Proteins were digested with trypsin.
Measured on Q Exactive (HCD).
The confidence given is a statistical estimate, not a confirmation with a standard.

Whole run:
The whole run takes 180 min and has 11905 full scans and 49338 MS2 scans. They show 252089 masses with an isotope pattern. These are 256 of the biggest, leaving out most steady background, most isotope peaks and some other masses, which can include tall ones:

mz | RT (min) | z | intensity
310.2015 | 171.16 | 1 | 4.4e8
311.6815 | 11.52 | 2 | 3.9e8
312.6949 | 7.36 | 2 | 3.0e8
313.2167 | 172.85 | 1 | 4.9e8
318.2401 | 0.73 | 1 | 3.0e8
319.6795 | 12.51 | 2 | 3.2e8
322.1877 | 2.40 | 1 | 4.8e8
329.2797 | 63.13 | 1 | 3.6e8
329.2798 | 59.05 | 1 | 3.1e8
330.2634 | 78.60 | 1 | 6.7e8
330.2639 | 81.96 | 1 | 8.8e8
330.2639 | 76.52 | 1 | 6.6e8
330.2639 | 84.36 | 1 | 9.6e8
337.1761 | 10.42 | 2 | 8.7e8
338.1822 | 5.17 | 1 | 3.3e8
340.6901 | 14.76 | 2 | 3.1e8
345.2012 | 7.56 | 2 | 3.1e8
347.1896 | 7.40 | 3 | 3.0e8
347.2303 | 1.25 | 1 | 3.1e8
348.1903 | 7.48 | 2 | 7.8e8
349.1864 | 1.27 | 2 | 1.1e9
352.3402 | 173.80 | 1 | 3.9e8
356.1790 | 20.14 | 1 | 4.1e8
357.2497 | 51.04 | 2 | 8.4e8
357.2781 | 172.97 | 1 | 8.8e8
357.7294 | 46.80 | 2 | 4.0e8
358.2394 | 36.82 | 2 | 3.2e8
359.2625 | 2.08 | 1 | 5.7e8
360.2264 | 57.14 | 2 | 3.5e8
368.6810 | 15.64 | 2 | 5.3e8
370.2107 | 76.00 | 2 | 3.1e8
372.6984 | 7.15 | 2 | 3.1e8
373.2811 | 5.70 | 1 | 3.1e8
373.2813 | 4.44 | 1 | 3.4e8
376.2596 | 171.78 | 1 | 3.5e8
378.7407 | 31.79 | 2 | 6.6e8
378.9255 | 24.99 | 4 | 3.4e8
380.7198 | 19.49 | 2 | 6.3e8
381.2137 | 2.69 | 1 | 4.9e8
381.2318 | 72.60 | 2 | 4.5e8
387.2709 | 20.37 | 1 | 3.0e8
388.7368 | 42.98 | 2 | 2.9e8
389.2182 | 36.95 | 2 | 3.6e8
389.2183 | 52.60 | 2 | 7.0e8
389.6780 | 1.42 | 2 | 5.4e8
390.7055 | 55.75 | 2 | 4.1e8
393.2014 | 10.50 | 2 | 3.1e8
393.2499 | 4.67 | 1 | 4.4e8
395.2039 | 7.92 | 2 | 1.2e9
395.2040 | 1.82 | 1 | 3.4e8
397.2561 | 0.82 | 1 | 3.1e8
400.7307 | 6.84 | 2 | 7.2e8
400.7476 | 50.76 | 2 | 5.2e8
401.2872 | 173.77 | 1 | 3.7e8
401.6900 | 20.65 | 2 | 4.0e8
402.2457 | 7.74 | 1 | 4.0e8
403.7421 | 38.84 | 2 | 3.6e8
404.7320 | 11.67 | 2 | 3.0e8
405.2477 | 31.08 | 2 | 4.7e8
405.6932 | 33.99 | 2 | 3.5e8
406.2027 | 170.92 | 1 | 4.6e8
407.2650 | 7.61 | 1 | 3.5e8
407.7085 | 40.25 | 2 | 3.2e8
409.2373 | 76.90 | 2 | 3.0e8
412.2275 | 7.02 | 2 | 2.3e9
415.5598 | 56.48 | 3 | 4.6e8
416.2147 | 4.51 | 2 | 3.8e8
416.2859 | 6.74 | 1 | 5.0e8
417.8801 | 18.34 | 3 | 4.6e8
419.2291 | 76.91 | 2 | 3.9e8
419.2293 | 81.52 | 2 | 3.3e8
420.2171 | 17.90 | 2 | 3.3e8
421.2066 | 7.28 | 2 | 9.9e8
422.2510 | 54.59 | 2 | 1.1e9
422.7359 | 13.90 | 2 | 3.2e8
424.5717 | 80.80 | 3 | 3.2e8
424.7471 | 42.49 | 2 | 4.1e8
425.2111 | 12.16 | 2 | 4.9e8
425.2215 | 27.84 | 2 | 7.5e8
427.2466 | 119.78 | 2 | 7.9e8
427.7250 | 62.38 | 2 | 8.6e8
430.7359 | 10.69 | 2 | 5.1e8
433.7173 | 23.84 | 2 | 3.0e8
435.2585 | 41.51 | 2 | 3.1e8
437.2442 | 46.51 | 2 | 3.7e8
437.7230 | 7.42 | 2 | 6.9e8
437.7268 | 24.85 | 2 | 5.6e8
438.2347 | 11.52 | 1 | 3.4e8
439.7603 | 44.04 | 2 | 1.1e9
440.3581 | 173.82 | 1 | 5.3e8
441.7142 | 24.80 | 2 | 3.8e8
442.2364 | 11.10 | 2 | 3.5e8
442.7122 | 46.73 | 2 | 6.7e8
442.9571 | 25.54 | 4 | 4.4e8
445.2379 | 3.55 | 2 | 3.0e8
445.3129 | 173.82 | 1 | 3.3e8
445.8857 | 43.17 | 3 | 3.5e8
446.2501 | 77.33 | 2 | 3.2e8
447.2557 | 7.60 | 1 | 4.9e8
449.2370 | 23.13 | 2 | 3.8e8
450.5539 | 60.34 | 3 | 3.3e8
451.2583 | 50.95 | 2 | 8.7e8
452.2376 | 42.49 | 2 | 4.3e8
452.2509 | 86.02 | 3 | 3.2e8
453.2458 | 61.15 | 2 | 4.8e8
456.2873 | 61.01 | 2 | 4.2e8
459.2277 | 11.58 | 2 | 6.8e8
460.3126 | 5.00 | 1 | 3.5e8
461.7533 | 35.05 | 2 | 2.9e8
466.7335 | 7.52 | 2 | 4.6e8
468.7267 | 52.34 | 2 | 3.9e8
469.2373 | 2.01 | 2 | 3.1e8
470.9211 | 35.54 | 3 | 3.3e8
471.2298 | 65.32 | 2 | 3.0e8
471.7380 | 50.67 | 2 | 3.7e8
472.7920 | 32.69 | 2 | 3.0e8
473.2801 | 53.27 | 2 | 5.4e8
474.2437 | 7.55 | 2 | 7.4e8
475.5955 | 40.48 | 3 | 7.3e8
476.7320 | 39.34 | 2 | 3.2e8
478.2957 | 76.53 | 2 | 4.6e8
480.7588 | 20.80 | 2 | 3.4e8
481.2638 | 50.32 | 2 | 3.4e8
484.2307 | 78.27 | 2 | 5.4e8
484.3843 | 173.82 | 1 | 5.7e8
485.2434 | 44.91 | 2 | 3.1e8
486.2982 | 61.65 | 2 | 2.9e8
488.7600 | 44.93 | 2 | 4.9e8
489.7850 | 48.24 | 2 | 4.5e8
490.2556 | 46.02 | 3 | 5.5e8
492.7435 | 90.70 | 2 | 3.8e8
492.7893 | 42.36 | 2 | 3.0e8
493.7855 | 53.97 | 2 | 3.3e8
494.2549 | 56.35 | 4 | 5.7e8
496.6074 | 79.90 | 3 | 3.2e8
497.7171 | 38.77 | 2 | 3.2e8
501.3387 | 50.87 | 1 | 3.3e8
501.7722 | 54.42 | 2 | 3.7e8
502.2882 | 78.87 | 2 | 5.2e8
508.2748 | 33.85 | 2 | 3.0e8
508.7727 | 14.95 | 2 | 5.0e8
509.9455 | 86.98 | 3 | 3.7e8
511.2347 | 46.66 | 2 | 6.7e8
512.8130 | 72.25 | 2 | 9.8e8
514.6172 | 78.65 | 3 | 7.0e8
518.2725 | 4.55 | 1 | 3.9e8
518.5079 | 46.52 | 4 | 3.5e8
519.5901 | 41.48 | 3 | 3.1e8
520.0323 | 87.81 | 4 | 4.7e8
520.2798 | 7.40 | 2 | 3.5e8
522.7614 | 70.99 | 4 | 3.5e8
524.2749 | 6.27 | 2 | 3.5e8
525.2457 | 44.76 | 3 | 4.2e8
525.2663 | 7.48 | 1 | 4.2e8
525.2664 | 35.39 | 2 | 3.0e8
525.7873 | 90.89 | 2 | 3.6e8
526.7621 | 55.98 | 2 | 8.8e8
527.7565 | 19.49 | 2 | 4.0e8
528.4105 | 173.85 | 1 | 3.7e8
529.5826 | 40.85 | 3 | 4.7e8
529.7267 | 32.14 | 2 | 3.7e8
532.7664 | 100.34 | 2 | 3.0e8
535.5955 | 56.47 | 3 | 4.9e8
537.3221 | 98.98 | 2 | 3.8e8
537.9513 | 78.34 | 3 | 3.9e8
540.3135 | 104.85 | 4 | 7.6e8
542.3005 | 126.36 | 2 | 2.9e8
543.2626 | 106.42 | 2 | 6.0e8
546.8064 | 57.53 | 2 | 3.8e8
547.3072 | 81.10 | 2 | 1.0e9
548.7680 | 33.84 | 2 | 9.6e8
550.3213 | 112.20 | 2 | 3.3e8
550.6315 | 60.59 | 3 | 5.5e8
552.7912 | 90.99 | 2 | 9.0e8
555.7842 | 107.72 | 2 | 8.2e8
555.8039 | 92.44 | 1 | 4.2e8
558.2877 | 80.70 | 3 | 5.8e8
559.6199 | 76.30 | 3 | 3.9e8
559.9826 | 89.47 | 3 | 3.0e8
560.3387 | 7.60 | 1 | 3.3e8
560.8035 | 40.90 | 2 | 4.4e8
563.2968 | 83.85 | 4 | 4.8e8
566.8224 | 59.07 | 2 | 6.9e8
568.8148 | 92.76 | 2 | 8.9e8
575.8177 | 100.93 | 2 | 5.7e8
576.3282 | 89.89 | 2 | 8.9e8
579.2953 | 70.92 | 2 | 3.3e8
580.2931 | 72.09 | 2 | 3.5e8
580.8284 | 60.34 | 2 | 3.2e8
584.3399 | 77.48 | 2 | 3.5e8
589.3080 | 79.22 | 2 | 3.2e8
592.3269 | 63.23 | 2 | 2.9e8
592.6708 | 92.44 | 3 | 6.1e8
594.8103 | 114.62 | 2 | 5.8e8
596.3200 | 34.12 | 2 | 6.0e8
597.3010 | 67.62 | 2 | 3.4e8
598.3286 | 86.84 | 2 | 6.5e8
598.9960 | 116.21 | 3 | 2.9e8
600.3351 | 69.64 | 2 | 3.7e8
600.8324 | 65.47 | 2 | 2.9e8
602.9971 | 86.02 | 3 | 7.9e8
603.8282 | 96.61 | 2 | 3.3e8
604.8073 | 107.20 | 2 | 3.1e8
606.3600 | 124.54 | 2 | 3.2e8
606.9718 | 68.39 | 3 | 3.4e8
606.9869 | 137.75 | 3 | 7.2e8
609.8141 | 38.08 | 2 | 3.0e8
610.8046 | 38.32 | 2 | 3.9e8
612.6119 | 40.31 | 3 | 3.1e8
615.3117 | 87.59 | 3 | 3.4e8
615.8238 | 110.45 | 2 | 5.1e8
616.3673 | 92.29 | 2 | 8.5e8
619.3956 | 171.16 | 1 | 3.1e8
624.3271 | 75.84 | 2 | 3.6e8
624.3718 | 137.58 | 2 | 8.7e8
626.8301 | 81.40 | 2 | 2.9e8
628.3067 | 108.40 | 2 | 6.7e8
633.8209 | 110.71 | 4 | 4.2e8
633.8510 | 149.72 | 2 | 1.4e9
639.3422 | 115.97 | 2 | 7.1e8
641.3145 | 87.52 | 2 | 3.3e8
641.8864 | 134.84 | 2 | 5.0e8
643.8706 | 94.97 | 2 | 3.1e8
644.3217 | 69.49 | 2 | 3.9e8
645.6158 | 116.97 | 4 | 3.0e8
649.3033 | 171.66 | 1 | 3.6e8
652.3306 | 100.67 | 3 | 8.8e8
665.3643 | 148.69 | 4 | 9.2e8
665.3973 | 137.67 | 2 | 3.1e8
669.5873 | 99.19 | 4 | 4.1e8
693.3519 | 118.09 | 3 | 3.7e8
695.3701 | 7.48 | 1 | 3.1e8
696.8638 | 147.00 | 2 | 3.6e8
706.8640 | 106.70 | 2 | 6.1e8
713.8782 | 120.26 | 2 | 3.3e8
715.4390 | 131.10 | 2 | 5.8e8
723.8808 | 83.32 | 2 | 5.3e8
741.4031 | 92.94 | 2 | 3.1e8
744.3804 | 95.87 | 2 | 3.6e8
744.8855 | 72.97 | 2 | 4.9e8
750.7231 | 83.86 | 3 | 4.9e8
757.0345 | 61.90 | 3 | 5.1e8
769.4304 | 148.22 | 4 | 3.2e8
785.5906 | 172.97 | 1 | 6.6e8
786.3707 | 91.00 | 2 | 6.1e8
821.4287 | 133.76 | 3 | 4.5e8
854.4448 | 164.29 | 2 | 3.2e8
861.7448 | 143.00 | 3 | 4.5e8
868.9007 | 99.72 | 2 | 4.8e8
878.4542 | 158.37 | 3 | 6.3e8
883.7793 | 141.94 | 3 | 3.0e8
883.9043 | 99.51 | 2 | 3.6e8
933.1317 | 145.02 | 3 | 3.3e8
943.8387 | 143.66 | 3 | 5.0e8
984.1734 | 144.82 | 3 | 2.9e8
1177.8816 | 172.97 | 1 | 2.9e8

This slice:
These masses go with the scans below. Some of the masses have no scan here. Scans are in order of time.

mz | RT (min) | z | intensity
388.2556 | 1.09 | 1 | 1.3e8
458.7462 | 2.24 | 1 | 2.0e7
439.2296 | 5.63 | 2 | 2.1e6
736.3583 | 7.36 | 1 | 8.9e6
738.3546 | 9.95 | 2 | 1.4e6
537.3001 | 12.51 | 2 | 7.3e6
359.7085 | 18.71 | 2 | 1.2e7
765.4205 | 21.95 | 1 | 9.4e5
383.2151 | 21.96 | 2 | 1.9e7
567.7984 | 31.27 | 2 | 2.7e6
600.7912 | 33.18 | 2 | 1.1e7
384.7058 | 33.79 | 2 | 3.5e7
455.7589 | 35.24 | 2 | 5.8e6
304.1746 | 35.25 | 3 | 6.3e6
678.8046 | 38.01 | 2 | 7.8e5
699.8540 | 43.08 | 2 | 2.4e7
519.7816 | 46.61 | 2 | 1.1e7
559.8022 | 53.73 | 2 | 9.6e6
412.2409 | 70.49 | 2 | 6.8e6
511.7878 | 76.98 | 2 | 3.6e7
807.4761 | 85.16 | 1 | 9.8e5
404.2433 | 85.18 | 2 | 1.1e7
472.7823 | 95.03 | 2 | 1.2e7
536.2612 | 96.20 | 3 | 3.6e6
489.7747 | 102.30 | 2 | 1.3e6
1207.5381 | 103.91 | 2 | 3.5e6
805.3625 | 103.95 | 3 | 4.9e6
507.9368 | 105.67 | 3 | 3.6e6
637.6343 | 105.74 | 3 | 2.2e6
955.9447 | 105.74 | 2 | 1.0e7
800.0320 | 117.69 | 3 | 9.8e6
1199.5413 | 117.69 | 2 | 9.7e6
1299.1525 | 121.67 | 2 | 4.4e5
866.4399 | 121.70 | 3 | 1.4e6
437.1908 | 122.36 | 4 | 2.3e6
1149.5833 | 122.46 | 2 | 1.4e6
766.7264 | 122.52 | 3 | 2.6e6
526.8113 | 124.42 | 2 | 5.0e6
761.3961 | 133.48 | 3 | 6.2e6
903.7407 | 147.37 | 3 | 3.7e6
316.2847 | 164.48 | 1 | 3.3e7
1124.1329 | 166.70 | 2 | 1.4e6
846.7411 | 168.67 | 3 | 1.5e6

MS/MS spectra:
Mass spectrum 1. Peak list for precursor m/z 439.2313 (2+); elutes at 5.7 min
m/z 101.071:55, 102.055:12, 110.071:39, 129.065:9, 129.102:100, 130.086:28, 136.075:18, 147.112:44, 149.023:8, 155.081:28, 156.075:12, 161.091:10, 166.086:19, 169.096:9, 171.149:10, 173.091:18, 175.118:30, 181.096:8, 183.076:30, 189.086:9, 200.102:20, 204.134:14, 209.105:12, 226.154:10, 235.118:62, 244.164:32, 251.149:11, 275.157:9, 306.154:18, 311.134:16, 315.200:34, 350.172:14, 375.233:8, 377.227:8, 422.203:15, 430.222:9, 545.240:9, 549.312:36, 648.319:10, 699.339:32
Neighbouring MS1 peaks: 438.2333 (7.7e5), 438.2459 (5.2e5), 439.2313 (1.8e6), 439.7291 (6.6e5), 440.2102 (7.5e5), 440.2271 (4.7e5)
Call: EAQPHAPK
Certainty: 0.85
Ions assigned: imm(Q) 101.071 | a1 102.055 | imm(H) 110.071 | y1-H2O 129.102 | y1-NH3 130.086 | y1 147.112 | a2 173.091 | b2-H2O 183.076 | y2-H2O 226.154 | y2 244.164 | y5++ 275.157 | int(PHA) 306.154 | b3-H2O 311.134 | y3 315.200 | p-H2O++ 430.222 | b5-H2O 545.240 | y5 549.312

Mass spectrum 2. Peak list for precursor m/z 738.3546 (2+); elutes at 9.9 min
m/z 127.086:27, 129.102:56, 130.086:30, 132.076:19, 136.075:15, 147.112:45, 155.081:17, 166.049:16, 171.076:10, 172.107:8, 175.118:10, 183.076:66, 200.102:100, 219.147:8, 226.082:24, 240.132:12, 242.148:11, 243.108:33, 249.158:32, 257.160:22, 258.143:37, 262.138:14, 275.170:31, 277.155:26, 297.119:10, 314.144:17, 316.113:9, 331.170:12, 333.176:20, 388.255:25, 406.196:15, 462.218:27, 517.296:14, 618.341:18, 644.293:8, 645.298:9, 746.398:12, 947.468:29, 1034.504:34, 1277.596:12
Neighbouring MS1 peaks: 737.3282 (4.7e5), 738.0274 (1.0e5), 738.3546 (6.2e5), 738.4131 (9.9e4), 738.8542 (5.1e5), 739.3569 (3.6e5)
Call: AQNQSSNQTEIQK
Certainty: 0.99
Ions assigned: y1-H2O 129.102 | y1-NH3 130.086 | y1 147.112 | a2 172.107 | b2-NH3 183.076 | b2 200.102 | int(IQ) 242.148 | int(QN) 243.108 | y2-H2O 257.160 | y2-NH3 258.143 | y2 275.170 | b3-NH3 297.119 | b3 314.144 | y3 388.255 | y4 517.296 | y5 618.341 | y6 746.398 | y8 947.468 | y9 1034.504

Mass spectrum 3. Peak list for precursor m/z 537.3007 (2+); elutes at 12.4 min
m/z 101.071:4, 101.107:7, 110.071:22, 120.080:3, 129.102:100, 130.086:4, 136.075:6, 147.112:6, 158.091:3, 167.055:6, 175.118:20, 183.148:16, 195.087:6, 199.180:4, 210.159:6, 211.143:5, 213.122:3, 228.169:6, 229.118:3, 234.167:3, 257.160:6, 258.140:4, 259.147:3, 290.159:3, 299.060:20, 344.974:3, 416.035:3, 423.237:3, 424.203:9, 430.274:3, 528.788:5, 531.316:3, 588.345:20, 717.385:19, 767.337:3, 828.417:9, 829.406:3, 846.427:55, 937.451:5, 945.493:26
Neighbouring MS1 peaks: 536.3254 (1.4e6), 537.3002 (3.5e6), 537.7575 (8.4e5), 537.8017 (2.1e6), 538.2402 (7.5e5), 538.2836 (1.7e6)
Call: KVEEGTGVVR
Certainty: 0.99
Ions assigned: a1 101.107 | y1-NH3 158.091 | y1 175.118 | b2-H2O 210.159 | b2-NH3 211.143 | b2 228.169 | int(VE) 229.118 | y2-NH3 257.160 | y4 430.274 | p-NH3++ 528.788 | y5 531.316 | y6 588.345 | y7 717.385 | y8-H2O 828.417 | y8-NH3 829.406 | y8 846.427 | y9 945.493

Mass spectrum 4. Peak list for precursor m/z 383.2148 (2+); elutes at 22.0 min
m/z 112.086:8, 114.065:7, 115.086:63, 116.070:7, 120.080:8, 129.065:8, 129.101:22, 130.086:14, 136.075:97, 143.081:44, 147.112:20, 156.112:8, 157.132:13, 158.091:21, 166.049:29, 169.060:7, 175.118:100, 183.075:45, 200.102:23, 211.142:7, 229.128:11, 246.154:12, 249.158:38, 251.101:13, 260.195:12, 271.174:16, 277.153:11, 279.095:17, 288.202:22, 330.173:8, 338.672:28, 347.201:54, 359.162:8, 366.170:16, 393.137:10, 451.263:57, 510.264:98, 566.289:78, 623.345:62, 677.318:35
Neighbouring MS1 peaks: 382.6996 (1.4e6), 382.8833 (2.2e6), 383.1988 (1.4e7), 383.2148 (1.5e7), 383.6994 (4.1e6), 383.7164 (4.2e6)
Call: AALYTAR
Certainty: 0.95
Ions assigned: imm(R-NH3) 112.086 | a2 115.086 | imm(Y) 136.075 | b2 143.081 | y1-NH3 158.091 | y1 175.118 | y2-NH3 229.128 | y2 246.154 | int(LY-CO) 249.158 | int(LY) 277.153 | y3-NH3 330.173 | y3 347.201 | y4 510.264 | y5 623.345

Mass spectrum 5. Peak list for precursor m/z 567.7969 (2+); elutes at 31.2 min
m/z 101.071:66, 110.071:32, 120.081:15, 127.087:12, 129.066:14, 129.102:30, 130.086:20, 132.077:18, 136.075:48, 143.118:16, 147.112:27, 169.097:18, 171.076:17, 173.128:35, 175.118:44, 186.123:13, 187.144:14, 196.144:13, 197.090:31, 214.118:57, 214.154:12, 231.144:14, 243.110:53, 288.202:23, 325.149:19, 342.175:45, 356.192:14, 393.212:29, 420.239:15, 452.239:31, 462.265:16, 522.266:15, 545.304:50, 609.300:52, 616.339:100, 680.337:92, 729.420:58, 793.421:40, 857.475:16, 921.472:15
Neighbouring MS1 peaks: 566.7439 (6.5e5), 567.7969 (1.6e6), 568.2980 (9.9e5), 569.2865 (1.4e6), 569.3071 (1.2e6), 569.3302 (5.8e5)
Call: VNQLASSM(+15.99)IR
Certainty: 0.99
Ions assigned: imm(Q) 101.071 | y1 175.118 | a2 186.123 | b2-NH3 197.090 | b2 214.118 | y2 288.202 | b3-NH3 325.149 | b3 342.175 | int(NQL) 356.192 | y8-H2O++ 452.239 | y4 522.266 | y5-CH4SO 545.304 | y5 609.300 | y6-CH4SO 616.339 | y6 680.337 | y7-CH4SO 729.420 | y7 793.421 | y8-CH4SO 857.475 | y8 921.472

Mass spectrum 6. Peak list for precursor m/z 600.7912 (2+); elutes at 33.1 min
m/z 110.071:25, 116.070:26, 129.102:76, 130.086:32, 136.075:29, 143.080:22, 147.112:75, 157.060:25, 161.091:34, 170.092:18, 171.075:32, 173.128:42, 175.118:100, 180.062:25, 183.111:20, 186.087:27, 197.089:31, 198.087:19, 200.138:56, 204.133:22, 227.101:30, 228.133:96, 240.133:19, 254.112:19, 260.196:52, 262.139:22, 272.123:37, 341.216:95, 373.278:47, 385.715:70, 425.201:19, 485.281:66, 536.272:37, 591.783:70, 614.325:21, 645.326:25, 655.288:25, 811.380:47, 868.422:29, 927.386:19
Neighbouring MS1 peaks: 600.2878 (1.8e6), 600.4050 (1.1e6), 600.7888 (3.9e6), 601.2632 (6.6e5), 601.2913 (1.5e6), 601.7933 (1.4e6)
Call: TSTVGVTEYDK isolated at M+1
Certainty: 0.95
Ions assigned: y1-H2O 129.102 | y1-NH3 130.086 | imm(Y) 136.075 | y1 147.112 | a2 161.091 | b2-H2O 171.075 | y2 262.139 | b3-H2O 272.123 | y3 425.201 | p-NH3++ 591.783 | y5 655.288 | y7 811.380

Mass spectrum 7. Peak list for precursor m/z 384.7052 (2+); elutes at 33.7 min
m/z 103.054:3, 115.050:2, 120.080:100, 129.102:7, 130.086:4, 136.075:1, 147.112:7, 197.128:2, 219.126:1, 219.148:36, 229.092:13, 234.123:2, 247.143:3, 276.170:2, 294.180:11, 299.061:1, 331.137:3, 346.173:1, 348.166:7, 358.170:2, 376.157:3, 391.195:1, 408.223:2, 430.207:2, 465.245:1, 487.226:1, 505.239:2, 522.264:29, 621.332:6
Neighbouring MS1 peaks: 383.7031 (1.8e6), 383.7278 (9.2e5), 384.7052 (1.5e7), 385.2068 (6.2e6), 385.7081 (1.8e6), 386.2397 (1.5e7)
Call: FVGGNFK
Certainty: 0.99
Ions assigned: int(GG) 115.050 | imm(F) 120.080 | y1-H2O 129.102 | y1-NH3 130.086 | y1 147.112 | a2 219.148 | int(GGN) 229.092 | b2 247.143 | a3 276.170 | y2 294.180 | int(GGNF) 376.157 | y3-NH3 391.195 | y3 408.223 | y4 465.245 | y5-NH3 505.239 | y5 522.264 | y6 621.332

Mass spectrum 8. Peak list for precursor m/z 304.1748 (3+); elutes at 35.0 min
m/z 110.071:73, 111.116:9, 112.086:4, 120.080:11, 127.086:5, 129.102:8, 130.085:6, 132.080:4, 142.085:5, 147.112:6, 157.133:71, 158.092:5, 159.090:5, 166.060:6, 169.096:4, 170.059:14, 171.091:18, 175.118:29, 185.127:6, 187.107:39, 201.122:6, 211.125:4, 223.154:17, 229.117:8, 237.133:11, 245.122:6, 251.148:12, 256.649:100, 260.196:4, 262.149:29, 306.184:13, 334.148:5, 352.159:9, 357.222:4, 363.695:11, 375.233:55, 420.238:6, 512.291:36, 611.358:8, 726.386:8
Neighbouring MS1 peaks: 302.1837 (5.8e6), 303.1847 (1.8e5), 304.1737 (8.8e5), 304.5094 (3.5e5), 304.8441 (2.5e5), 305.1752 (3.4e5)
Call: AIDVHISR
Certainty: 0.99
Ions assigned: imm(H) 110.071 | imm(R-NH3) 112.086 | a2 157.133 | y1-NH3 158.092 | y1 175.118 | b2 185.127 | int(IS) 201.122 | int(HI-CO) 223.154 | int(ID) 229.117 | int(VH) 237.133 | y2-NH3 245.122 | int(HI) 251.148 | y4++ 256.649 | y2 262.149 | y5++ 306.184 | int(DVH) 352.159 | y3-H2O 357.222 | y6++ 363.695 | y3 375.233 | y7++ 420.238 | y4 512.291 | y5 611.358 | y6 726.386

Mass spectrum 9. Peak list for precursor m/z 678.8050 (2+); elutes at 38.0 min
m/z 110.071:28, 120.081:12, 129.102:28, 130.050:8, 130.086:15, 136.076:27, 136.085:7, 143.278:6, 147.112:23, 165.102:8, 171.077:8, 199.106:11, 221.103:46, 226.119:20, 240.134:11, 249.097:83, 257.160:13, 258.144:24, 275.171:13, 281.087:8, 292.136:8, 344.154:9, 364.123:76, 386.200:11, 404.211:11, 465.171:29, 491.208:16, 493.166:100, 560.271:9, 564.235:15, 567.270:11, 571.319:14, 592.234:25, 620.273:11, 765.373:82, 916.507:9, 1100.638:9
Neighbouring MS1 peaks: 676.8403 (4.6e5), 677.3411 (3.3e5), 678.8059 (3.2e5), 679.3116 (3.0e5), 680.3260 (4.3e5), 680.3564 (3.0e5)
Call: (-17.03)-QHDEVPTYEQK
Certainty: 0.99
Ions assigned: imm(H) 110.071 | y1-H2O 129.102 | y1-NH3 130.086 | imm(Y) 136.076 | y1 147.112 | int(PT) 199.106 | a2 221.103 | b2 249.097 | y2-H2O 257.160 | y2-NH3 258.144 | y2 275.171 | b3 364.123 | y3-H2O 386.200 | y3 404.211 | a4 465.171 | int(PTYE) 491.208 | b4 493.166 | a5 564.235 | y4 567.270 | b5 592.234 | y6 765.373

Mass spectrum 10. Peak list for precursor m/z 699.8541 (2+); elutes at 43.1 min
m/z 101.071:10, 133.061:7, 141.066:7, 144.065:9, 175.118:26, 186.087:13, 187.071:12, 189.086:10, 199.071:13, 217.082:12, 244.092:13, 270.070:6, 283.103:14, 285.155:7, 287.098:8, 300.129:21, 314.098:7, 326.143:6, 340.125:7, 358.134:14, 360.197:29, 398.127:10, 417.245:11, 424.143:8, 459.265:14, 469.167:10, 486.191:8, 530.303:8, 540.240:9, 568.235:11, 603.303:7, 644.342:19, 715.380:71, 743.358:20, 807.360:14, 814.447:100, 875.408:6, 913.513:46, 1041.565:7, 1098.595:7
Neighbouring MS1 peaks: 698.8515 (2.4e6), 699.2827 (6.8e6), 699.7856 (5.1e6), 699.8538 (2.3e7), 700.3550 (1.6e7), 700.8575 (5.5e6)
Call: ADNGQVVANAVGQR
Certainty: 0.99
Ions assigned: imm(Q) 101.071 | y1 175.118 | int(GQ) 186.087 | b2 187.071 | b3-H2O 283.103 | int(GQV) 285.155 | int(DNG) 287.098 | int(NGQ) 300.129 | b4-H2O 340.125 | b4 358.134 | y3 360.197 | y4 459.265 | b5-NH3 469.167 | b5 486.191 | y5 530.303 | b6-NH3 568.235 | y6 644.342 | y7 715.380 | y8 814.447 | y9 913.513 | y10 1041.565 | y11 1098.595

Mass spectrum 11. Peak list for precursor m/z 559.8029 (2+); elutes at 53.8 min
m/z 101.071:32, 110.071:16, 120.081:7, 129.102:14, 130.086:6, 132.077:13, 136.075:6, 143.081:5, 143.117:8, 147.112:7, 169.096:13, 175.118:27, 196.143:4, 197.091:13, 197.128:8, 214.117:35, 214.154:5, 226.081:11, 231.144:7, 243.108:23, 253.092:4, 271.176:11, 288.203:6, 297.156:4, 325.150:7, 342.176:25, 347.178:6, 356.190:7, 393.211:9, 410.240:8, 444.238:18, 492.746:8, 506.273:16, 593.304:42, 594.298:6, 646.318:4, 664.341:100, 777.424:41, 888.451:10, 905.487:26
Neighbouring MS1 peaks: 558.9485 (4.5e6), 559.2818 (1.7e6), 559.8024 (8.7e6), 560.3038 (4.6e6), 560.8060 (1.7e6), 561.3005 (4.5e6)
Compared with scan 5, the neutral mass is about 15.99 Da lighter. Shared peaks include scan 5's b2, b3, y1 and y2. Shifted by that mass: that scan's y4 to 506.273, y5 to 593.304, y6 to 664.341, y7 to 777.424, y8 to 905.487.
Call: VNQLASSMIR
Certainty: 0.99
Ions assigned: imm(Q) 101.071 | y1 175.118 | b2-NH3 197.091 | b2 214.117 | int(NQ) 243.108 | y2-NH3 271.176 | y2 288.203 | y5++ 297.156 | b3-NH3 325.150 | b3 342.176 | int(NQL) 356.190 | y8-H2O++ 444.238 | y4 506.273 | y5 593.304 | y6 664.341 | y7 777.424 | y8-NH3 888.451 | y8 905.487

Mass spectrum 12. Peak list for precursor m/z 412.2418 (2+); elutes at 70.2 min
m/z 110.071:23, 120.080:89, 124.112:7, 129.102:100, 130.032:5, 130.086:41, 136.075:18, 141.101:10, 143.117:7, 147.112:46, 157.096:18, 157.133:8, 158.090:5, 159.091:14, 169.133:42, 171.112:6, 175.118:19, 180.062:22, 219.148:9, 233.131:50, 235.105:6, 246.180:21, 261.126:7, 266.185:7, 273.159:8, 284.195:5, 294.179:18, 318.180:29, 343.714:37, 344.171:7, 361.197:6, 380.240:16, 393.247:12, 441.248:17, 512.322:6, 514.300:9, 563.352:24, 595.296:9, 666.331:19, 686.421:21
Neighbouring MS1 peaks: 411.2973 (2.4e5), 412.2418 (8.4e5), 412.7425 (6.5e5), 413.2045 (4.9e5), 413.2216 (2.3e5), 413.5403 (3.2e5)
Call: M(+15.99)IGLFVK
Certainty: 0.98
Ions assigned: imm(F) 120.080 | y1-H2O 129.102 | y1-NH3 130.086 | y1 147.112 | a2 233.131 | y2 246.180 | b2 261.126 | int(IGL) 284.195 | int(GLF) 318.180 | p-CH4SO++ 380.240 | y3 393.247 | b5-CH4SO 514.300 | y5 563.352

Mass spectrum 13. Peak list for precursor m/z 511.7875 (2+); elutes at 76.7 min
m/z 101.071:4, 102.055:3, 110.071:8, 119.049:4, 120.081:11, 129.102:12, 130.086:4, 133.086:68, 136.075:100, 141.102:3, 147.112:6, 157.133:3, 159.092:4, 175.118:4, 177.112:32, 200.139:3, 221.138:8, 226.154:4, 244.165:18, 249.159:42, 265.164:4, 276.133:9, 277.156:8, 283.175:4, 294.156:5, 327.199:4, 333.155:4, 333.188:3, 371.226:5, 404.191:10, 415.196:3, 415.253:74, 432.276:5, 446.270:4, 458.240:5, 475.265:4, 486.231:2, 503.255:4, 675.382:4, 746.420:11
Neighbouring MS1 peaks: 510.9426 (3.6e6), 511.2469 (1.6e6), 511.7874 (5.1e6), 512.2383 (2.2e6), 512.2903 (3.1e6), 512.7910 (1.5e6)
Call: YLAGFQVPK
Certainty: 0.70
Ions assigned: imm(Q) 101.071 | imm(F) 120.081 | y1-H2O 129.102 | y1-NH3 130.086 | imm(Y) 136.075 | y1 147.112 | y2-H2O 226.154 | y2 244.165 | a2 249.159 | int(AGF) 276.133 | b2 277.156 | int(GFQ) 333.155 | int(AGFQ) 404.191 | y6 675.382 | y7 746.420

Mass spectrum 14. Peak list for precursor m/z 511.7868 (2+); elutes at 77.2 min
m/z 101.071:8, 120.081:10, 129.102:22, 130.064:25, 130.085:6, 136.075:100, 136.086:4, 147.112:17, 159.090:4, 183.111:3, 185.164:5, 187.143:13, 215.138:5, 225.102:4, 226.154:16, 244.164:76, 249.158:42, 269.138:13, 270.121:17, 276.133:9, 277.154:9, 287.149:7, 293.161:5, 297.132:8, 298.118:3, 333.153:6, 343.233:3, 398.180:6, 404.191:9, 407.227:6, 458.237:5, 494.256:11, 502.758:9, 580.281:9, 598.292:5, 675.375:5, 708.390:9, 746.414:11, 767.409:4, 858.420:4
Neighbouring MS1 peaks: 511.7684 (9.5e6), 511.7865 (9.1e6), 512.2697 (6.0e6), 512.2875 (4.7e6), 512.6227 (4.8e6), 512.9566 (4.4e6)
Call: YLAGFQVPK
Certainty: 0.80
Ions assigned: imm(Q) 101.071 | imm(F) 120.081 | y1-H2O 129.102 | y1-NH3 130.085 | imm(Y) 136.075 | y1 147.112 | y2-H2O 226.154 | y2 244.164 | a2 249.158 | int(FQ) 276.133 | b2 277.154 | int(GFQ) 333.153 | y3 343.233 | int(AGFQ) 404.191 | y6 675.375 | y7 746.414

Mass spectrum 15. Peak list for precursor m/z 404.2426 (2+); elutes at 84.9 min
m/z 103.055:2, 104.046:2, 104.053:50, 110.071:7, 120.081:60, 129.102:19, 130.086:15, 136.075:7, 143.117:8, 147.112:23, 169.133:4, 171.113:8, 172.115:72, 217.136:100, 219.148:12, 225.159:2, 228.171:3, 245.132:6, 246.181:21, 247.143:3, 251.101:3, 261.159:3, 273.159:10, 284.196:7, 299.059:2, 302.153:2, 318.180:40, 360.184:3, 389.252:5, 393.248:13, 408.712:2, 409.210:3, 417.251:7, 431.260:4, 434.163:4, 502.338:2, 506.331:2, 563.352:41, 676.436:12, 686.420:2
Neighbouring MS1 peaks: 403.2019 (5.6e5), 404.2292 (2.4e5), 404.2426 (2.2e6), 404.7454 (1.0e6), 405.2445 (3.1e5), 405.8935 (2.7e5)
Compared with scan 12, the neutral mass is about 16.00 Da lighter. Recurring here: that scan's y1, y2, y3 and y5. Moved by the same mass: scan 12's b2 to 245.132.
Call: MIGLFVK
Certainty: 0.99
Ions assigned: imm(M) 104.053 | imm(F) 120.081 | y1-H2O 129.102 | y1-NH3 130.086 | int(IG-CO) 143.117 | y1 147.112 | int(IG) 171.113 | a2 217.136 | int(FV-CO) 219.148 | y2-H2O 228.171 | b2 245.132 | y2 246.181 | int(FV) 247.143 | int(LF) 261.159 | int(IGL) 284.196 | b3 302.153 | int(GLF) 318.180 | y3 393.248 | int(GLFV) 417.251 | int(IGLF) 431.260 | y4 506.331 | y5 563.352 | y6 676.436

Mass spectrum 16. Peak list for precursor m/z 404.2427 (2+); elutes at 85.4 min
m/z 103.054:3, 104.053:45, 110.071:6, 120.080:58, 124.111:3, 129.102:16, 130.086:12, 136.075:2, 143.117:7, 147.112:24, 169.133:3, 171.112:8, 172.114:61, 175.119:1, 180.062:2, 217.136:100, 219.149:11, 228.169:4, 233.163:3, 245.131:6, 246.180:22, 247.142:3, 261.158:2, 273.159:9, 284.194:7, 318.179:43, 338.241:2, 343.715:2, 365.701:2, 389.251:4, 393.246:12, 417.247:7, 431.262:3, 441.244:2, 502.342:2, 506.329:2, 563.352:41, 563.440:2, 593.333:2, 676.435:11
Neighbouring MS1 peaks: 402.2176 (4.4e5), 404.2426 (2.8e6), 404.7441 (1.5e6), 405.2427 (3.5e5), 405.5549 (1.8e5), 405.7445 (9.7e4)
Same precursor as scan 15. Recurring here: that scan's b2, y1, y2, y3, y4, y5 and y6.
Call: MIGLFVK
Certainty: 0.99
Ions assigned: imm(M) 104.053 | imm(F) 120.080 | y1-H2O 129.102 | y1-NH3 130.086 | int(IG-CO) 143.117 | y1 147.112 | int(IG) 171.112 | a2 217.136 | int(FV-CO) 219.149 | y2-H2O 228.169 | int(LF-CO) 233.163 | b2 245.131 | y2 246.180 | int(FV) 247.142 | int(LF) 261.158 | int(IGL) 284.194 | int(GLF) 318.179 | y3 393.246 | int(GLFV) 417.247 | int(IGLF) 431.262 | y4 506.329 | y5 563.352 | y6 676.435

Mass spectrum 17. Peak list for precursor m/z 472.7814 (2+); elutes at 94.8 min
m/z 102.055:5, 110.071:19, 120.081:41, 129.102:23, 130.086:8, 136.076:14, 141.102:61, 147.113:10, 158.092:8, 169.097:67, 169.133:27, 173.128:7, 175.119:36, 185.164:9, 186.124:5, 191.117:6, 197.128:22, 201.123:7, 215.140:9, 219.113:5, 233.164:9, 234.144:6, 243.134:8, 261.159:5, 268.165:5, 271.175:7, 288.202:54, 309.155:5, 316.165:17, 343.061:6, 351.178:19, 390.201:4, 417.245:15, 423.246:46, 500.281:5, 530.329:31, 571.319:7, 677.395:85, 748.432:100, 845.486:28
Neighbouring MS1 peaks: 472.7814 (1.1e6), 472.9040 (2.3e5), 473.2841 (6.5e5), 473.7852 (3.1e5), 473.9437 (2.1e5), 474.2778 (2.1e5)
Call: VPAFLEIR
Certainty: 0.99
Ions assigned: imm(E) 102.055 | imm(F) 120.081 | int(PA-CO) 141.102 | y1-NH3 158.092 | int(PA) 169.097 | a2 169.133 | y1 175.119 | int(AF-CO) 191.117 | b2 197.128 | int(LE-CO) 215.140 | int(AF) 219.113 | int(FL-CO) 233.164 | int(LE) 243.134 | int(FL) 261.159 | b3 268.165 | y2-NH3 271.175 | y2 288.202 | int(PAF) 316.165 | int(FLE) 390.201 | y3 417.245 | y7++ 423.246 | y4 530.329 | y5 677.395 | y6 748.432 | y7 845.486

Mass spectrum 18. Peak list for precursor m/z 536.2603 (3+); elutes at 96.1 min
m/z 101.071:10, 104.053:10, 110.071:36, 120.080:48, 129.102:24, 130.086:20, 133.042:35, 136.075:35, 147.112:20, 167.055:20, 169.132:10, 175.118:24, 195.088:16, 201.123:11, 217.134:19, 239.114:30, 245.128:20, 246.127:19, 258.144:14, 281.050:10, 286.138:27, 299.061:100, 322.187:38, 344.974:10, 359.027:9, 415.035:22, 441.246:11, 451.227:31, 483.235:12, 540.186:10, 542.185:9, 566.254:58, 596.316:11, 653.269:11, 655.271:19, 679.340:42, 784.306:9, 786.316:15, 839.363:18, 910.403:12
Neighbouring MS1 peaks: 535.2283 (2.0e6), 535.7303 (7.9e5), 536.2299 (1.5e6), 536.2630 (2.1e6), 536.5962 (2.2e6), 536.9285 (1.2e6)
Call: THPFLTAC(+57.02)IDEFR
Certainty: 0.99
Ions assigned: imm(H) 110.071 | imm(F) 120.080 | imm(C(cam)) 133.042 | y1 175.118 | b2 239.114 | y2 322.187 | y3 451.227 | b4 483.235 | y4 566.254 | b5 596.316 | y5 679.340 | y6 839.363 | y7 910.403

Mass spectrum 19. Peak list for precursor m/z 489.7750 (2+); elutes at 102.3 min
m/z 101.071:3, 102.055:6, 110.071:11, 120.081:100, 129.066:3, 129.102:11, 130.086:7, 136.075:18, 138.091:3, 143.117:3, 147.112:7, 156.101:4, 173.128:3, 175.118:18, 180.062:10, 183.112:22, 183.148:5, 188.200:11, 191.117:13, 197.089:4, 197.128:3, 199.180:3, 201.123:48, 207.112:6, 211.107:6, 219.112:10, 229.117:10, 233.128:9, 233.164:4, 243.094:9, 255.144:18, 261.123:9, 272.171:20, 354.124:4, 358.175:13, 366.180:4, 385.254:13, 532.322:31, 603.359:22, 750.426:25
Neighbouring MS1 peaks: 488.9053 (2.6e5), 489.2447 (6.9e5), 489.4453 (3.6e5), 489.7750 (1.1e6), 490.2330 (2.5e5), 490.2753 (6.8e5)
Call: EVFAFIPR
Certainty: 0.99
Ions assigned: a1 102.055 | imm(F) 120.081 | y1 175.118 | int(FA-CO) 191.117 | a2 201.123 | b2-H2O 211.107 | int(FA) 219.112 | b2 229.117 | y2-NH3 255.144 | y2 272.171 | b3-H2O 358.175 | int(FAF) 366.180 | y3 385.254 | y4 532.322 | y5 603.359 | y6 750.426

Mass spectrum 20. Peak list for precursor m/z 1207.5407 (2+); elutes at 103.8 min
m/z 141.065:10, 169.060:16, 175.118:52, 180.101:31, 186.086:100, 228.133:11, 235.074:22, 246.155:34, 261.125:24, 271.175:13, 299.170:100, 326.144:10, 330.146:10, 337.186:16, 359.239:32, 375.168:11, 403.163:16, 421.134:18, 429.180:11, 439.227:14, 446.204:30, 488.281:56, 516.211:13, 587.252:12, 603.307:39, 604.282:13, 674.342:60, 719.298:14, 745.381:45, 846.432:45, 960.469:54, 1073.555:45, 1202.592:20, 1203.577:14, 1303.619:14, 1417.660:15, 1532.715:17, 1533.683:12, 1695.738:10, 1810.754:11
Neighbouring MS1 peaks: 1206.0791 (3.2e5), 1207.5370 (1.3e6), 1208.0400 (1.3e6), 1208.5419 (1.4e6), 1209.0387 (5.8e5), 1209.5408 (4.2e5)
Call: ANLM(+15.99)SADYDNTELNTAADELAR
Certainty: 0.99
Ions assigned: b2-NH3 169.060 | y1 175.118 | b2 186.086 | int(NL) 228.133 | int(M(+15.99)S) 235.074 | y2 246.155 | int(LM(+15.99)) 261.125 | a3 271.175 | b3 299.170 | y3 359.239 | int(NLM(+15.99)) 375.168 | int(M(+15.99)SAD) 421.134 | b4-NH3 429.180 | b4 446.204 | y4 488.281 | b5-NH3 516.211 | b6-NH3 587.252 | y5 603.307 | y6 674.342 | b7 719.298 | y7 745.381 | y8 846.432 | y9 960.469 | y10 1073.555 | y11 1202.592 | y14 1532.715

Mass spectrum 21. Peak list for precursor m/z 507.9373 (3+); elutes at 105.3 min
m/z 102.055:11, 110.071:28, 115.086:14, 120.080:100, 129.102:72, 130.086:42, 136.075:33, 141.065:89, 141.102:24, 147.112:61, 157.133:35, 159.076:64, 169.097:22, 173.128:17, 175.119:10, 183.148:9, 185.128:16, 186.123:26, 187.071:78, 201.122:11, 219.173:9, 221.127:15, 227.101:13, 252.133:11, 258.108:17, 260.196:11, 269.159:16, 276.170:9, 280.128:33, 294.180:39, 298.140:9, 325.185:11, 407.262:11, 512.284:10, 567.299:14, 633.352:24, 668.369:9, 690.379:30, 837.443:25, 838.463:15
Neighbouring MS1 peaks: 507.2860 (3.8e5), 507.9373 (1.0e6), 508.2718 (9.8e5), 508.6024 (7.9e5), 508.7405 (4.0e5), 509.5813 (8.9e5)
Call: ADALEK(+57.02)FGPELFK
Certainty: 0.70
Ions assigned: imm(E) 102.055 | imm(F) 120.080 | y1-H2O 129.102 | y1-NH3 130.086 | y1 147.112 | int(AL-CO) 157.133 | a2 159.076 | int(AL) 185.128 | b2 187.071 | int(PE) 227.101 | b3 258.108 | y2-H2O 276.170 | y2 294.180 | y3 407.262 | y9-H2O++ 567.299 | y5 633.352 | y11++ 668.369 | y6 690.379 | y7 837.443

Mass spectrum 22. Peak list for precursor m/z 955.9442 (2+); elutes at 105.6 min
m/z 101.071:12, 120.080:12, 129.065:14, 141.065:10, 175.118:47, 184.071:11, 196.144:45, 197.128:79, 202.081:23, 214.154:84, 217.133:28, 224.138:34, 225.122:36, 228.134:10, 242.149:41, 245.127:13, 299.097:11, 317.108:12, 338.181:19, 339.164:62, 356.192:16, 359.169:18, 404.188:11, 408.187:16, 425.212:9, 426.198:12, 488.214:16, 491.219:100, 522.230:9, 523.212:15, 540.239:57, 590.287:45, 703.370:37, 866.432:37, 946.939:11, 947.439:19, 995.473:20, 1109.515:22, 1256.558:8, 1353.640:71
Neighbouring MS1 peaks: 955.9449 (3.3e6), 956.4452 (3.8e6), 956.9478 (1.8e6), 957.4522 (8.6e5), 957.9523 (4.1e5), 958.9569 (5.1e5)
Call: QLNSDPFNEYLVSNDR
Certainty: 0.99
Ions assigned: a1 101.071 | imm(F) 120.080 | y1 175.118 | int(NS-H2O) 184.071 | int(NS) 202.081 | a2 214.154 | int(PF-CO) 217.133 | b2-H2O 224.138 | b2-NH3 225.122 | int(LN) 228.134 | b2 242.149 | int(PF) 245.127 | int(NSD-H2O) 299.097 | int(NSD) 317.108 | b3-H2O 338.181 | b3-NH3 339.164 | b3 356.192 | int(PFN) 359.169 | y3 404.188 | b4-H2O 425.212 | b4-NH3 426.198 | int(PFNE) 488.214 | y4 491.219 | b5-H2O 540.239 | y5 590.287 | y6 703.370 | y7 866.432 | p-H2O++ 946.939 | p-NH3++ 947.439 | y8 995.473 | y9 1109.515 | y11 1353.640

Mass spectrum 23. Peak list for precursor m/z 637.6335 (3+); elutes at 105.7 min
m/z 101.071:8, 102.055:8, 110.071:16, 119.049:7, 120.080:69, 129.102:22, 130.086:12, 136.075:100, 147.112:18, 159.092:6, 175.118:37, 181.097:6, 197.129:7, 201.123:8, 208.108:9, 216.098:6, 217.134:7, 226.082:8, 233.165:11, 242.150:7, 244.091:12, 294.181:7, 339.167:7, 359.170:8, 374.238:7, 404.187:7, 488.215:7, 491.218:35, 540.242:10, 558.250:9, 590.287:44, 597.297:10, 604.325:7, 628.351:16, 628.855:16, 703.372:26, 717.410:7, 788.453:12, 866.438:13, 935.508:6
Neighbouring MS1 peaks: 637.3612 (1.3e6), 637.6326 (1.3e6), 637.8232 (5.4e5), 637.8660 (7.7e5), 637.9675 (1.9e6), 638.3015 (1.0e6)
Same neutral mass as scan 22, in a different charge state and at about the same time. The peaks in common include that scan's b2, y1, y3, y4, y5, y6 and y7.
Call: QLNSDPFNEYLVSNDR
Certainty: 0.99
Ions assigned: a1 101.071 | imm(E) 102.055 | imm(F) 120.080 | imm(Y) 136.075 | y1 175.118 | int(NE-CO) 216.098 | int(NE-H2O) 226.082 | b2 242.150 | int(NE) 244.091 | b3-NH3 339.167 | int(PFN) 359.170 | y3 404.187 | int(PFNE) 488.215 | y4 491.218 | b5-H2O 540.242 | b5 558.250 | y5 590.287 | y6 703.372 | y7 866.438

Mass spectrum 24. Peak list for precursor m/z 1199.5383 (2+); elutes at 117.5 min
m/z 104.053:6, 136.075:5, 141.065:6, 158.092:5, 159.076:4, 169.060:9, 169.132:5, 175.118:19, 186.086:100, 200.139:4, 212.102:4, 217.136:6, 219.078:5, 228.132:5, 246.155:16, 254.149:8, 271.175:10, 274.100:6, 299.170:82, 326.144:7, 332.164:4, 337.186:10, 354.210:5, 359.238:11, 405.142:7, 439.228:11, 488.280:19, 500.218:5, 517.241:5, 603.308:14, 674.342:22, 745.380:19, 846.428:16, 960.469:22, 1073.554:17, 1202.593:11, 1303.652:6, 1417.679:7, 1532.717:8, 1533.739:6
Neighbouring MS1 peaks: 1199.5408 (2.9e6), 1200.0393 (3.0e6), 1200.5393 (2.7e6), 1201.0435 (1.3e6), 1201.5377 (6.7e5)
Relative to scan 20, the neutral mass is about 16.00 Da lighter. Recurring here: that scan's y5, y6, y7, y8, y9, y10, y11 and y14.
Call: ANLMSADYDNTELNTAADELAR
Certainty: 0.99
Ions assigned: imm(M) 104.053 | imm(Y) 136.075 | int(SA-H2O) 141.065 | a2 158.092 | int(SA) 159.076 | b2-NH3 169.060 | y1 175.118 | b2 186.086 | int(NL-CO) 200.139 | int(MS) 219.078 | int(NL) 228.132 | y2 246.155 | a3 271.175 | int(SAD) 274.100 | b3 299.170 | int(LMS) 332.164 | y3 359.238 | int(MSAD) 405.142 | y4 488.280 | b5-NH3 500.218 | b5 517.241 | y5 603.308 | y6 674.342 | y7 745.380 | y8 846.428 | y9 960.469 | y10 1073.554 | y11 1202.593 | y12 1303.652 | y13 1417.679 | y14 1532.717

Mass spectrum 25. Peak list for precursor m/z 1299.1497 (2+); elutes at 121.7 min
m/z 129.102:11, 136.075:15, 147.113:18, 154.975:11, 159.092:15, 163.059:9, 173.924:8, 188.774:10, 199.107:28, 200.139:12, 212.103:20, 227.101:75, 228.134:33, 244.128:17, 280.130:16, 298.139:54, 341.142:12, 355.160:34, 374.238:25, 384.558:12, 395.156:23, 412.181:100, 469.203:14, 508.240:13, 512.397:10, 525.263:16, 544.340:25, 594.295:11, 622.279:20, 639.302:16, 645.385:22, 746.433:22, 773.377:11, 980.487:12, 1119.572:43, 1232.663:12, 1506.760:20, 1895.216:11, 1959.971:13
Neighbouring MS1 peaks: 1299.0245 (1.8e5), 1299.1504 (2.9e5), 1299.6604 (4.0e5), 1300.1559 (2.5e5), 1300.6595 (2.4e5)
Call: INPEANPEQVC(+57.02)LLGC(+57.02)GVTTGLGAVK
Certainty: 0.90
Ions assigned: y1-H2O 129.102 | y1 147.113 | a2 200.139 | b2 228.134 | int(PEA-H2O) 280.130 | int(PEA) 298.139 | int(NPE) 341.142 | int(PEQ) 355.160 | y4 374.238 | int(NPEA) 412.181 | int(NPEQ) 469.203 | b5-NH3 508.240 | b5 525.263 | y6 544.340 | b6-NH3 622.279 | b6 639.302 | y7 645.385 | y8 746.433 | y12 1119.572 | y13 1232.663

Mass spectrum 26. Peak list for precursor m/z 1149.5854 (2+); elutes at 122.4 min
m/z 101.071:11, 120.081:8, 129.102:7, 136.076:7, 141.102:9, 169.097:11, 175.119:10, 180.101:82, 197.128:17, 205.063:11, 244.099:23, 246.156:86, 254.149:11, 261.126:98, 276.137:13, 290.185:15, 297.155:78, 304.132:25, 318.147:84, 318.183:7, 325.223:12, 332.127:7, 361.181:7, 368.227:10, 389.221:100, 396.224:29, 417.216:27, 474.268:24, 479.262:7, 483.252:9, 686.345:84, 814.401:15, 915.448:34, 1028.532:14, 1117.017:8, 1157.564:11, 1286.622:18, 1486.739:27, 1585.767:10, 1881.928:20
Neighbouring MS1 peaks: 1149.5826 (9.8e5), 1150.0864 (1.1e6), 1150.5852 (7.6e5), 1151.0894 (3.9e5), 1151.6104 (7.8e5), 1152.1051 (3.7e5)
Call: LM(+15.99)GVPAQVSIEEITQPDLDAR
Certainty: 0.99
Ions assigned: imm(Q) 101.071 | int(PA-CO) 141.102 | int(PA) 169.097 | y1 175.119 | b2-CH4SO 197.128 | int(M(+15.99)G) 205.063 | y2 246.156 | b3-CH4SO 254.149 | b2 261.126 | int(PAQ) 297.155 | int(M(+15.99)GV) 304.132 | b3 318.147 | y3 361.181 | a4 389.221 | int(VPAQ) 396.224 | b4 417.216 | y4 474.268 | int(PAQVS) 483.252 | y6 686.345 | y7 814.401 | y8 915.448 | y9 1028.532 | y10 1157.564 | y11 1286.622 | y13 1486.739 | y17 1881.928

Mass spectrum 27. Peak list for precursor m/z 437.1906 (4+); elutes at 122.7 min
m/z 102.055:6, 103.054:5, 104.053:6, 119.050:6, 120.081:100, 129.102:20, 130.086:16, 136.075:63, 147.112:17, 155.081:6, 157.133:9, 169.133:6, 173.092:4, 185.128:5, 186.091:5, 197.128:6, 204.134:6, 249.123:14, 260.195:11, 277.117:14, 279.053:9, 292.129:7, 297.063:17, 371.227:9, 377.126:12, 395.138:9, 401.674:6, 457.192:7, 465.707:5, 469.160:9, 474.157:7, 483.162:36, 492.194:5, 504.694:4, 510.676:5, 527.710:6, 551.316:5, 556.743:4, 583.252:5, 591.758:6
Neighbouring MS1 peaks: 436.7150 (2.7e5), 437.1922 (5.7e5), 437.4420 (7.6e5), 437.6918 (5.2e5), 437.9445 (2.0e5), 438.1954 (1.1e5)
Call: no reliable match

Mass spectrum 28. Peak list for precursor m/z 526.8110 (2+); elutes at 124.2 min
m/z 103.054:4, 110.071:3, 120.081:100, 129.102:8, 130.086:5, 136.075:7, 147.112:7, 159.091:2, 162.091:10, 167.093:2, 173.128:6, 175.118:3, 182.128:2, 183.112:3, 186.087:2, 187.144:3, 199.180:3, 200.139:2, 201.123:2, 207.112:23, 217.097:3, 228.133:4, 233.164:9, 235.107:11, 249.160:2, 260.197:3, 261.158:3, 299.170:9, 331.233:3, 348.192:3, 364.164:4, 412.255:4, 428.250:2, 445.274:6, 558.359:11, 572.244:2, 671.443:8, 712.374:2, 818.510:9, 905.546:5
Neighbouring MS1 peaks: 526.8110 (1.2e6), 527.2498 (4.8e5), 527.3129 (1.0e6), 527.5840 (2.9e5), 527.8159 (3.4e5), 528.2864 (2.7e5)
Call: FSFLLNALK
Certainty: 0.99
Ions assigned: imm(F) 120.081 | y1-H2O 129.102 | y1-NH3 130.086 | y1 147.112 | int(NA) 186.087 | int(LN-CO) 200.139 | a2 207.112 | b2-H2O 217.097 | int(LN) 228.133 | int(FL-CO) 233.164 | b2 235.107 | y2 260.197 | int(FL) 261.158 | int(LNA) 299.170 | y3 331.233 | int(SFL) 348.192 | b3-H2O 364.164 | int(LLNA) 412.255 | y4-NH3 428.250 | y4 445.274 | y5 558.359 | y6 671.443 | y7 818.510 | y8 905.546

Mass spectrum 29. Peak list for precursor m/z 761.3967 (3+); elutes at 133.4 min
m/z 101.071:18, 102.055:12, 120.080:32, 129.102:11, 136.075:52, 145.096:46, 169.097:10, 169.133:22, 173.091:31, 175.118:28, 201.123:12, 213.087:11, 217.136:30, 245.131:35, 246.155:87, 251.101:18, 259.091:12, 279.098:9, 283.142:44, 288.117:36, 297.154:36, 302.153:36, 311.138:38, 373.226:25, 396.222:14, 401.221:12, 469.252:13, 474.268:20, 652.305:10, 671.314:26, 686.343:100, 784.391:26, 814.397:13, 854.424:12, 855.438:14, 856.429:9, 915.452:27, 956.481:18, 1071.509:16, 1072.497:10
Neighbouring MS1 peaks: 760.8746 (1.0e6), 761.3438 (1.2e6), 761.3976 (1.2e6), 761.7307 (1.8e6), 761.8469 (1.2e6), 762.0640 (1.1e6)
Against scan 26, this peptide measures about 15.99 Da lighter. Recurring here: that scan's y1, y2, y4, y6, y7 and y8. Moved by the same mass: that scan's b2 to 245.131, b3 to 302.153, b4 to 401.221.
Call: LMGVPAQVSIEEITQPDLDAR
Certainty: 0.90
Ions assigned: imm(Q) 101.071 | imm(E) 102.055 | int(PA) 169.097 | y1 175.118 | int(SI) 201.123 | int(PD) 213.087 | a2 217.136 | b2 245.131 | y2 246.155 | int(EE) 259.091 | int(PAQ) 297.154 | b3 302.153 | a4 373.226 | int(VPAQ) 396.222 | b4 401.221 | y4 474.268 | y6 686.343 | y14-H2O++ 784.391 | y7 814.397 | y8 915.452

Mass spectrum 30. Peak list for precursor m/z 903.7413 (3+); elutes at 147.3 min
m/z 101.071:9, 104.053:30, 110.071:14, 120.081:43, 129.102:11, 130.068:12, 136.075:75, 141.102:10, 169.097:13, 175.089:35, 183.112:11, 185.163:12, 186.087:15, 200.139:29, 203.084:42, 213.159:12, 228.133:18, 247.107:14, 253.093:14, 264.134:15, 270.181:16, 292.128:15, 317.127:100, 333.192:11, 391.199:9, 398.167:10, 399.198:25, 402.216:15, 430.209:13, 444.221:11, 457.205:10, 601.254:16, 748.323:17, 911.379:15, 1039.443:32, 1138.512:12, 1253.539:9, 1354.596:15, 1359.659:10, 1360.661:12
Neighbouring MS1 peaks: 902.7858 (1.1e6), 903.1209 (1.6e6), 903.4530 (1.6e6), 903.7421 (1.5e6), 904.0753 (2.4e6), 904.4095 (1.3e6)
Call: MANLSGVGDSFYLTDVGAYFSDHDK
Certainty: 0.90
Ions assigned: imm(M) 104.053 | imm(H) 110.071 | imm(F) 120.081 | y1-H2O 129.102 | imm(Y) 136.075 | a2 175.089 | int(AN) 186.087 | int(NL-CO) 200.139 | b2 203.084 | int(NL) 228.133 | int(DH) 253.093 | y5-H2O++ 292.128 | b3 317.127 | int(VGAY) 391.199 | int(SFY) 398.167 | y3 399.198 | a4 402.216 | b4 430.209 | y5 601.254 | y6 748.323 | y7 911.379 | y9 1039.443 | y10 1138.512 | y11 1253.539 | y12 1354.596

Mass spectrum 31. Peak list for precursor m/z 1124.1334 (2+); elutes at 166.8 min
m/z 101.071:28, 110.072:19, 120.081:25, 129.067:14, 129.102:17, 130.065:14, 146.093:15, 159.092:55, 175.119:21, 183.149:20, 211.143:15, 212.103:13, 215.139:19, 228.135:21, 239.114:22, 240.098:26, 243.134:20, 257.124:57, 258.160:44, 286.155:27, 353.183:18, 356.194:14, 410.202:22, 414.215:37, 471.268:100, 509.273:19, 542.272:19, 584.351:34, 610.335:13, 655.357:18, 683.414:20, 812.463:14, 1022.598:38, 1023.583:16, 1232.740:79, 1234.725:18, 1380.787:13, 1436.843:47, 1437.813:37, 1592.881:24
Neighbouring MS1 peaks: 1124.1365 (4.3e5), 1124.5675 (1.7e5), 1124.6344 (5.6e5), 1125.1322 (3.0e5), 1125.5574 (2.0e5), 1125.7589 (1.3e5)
Call: WVQQLGVGFPLPIEVLPQAR
Certainty: 0.99
Ions assigned: imm(Q) 101.071 | imm(F) 120.081 | imm(W) 159.092 | y1 175.119 | int(PL-CO) 183.149 | int(PL) 211.143 | int(IE-CO) 215.139 | int(VQ) 228.135 | int(IE) 243.134 | int(QQ) 257.124 | a2 258.160 | b2 286.155 | int(VQQ) 356.194 | b3 414.215 | y4 471.268 | b4 542.272 | y5 584.351 | b5 655.357 | y6 683.414 | y7 812.463 | y9 1022.598 | y11 1232.740

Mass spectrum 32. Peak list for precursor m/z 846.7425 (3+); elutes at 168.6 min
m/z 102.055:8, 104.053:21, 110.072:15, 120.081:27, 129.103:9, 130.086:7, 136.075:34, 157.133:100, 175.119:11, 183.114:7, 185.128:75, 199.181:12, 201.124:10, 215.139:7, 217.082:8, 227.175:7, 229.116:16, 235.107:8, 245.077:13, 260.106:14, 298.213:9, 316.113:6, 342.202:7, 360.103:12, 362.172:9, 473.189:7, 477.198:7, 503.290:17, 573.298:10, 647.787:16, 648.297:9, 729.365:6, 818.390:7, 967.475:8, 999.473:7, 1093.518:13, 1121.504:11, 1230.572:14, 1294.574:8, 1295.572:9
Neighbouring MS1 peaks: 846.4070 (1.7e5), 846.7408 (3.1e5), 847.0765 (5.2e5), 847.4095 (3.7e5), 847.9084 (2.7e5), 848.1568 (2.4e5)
Call: ALLDEDFVDLIHTYM(+15.99)QDSLQR
Certainty: 0.75
Ions assigned: imm(E) 102.055 | imm(M) 104.053 | imm(H) 110.072 | imm(F) 120.081 | imm(Y) 136.075 | a2 157.133 | y1 175.119 | int(SL-H2O) 183.114 | b2 185.128 | int(LL-CO) 199.181 | int(SL) 201.124 | int(DE-CO) 217.082 | int(LL) 227.175 | int(LD) 229.116 | int(DE) 245.077 | b3 298.213 | int(LLD) 342.202 | int(DED) 360.103 | int(DFV) 362.172 | int(LDED) 473.189 | int(DFVD) 477.198 | y4 503.290 | y10++ 647.787 | y6-NH3 729.365 | y13++ 818.390 | y9-CH4SO 1093.518 | y10 1294.574 | y10 iso1 1295.572

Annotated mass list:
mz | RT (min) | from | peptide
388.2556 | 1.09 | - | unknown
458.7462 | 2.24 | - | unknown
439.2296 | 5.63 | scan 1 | EAQPHAPK
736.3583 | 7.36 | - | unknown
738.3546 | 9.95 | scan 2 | AQNQSSNQTEIQK
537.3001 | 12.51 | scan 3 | KVEEGTGVVR
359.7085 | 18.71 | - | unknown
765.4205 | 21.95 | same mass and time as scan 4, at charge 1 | AALYTAR
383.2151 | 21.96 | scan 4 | AALYTAR
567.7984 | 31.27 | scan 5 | VNQLASSM(+15.99)IR
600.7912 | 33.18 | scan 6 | TSTVGVTEYDK isolated at M+1
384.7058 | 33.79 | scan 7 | FVGGNFK
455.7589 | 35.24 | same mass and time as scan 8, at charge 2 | AIDVHISR
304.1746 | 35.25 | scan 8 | AIDVHISR
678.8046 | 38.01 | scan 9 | (-17.03)-QHDEVPTYEQK
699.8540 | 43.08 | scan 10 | ADNGQVVANAVGQR
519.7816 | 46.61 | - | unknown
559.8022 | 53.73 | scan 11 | VNQLASSMIR
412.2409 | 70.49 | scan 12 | M(+15.99)IGLFVK
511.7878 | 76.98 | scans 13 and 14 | YLAGFQVPK (uncertain)
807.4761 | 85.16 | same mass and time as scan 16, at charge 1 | MIGLFVK
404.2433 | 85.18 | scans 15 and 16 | MIGLFVK
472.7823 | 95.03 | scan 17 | VPAFLEIR
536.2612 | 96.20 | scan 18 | THPFLTAC(+57.02)IDEFR
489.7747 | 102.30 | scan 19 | EVFAFIPR
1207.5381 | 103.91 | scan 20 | ANLM(+15.99)SADYDNTELNTAADELAR
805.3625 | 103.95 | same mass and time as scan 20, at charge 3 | ANLM(+15.99)SADYDNTELNTAADELAR
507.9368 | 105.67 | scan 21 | ADALEK(+57.02)FGPELFK (uncertain)
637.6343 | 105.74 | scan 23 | QLNSDPFNEYLVSNDR
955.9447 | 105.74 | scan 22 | QLNSDPFNEYLVSNDR
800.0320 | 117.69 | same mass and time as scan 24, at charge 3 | ANLMSADYDNTELNTAADELAR
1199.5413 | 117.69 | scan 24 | ANLMSADYDNTELNTAADELAR
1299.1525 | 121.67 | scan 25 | INPEANPEQVC(+57.02)LLGC(+57.02)GVTTGLGAVK
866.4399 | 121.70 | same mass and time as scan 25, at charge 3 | INPEANPEQVC(+57.02)LLGC(+57.02)GVTTGLGAVK
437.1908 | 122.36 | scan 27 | unknown
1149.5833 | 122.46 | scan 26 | LM(+15.99)GVPAQVSIEEITQPDLDAR
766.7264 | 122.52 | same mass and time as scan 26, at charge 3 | LM(+15.99)GVPAQVSIEEITQPDLDAR
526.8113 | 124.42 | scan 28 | FSFLLNALK
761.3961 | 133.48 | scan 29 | LMGVPAQVSIEEITQPDLDAR
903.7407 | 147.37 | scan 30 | MANLSGVGDSFYLTDVGAYFSDHDK
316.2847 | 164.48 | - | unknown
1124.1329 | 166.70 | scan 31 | WVQQLGVGFPLPIEVLPQAR
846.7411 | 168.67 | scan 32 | ALLDEDFVDLIHTYM(+15.99)QDSLQR (uncertain)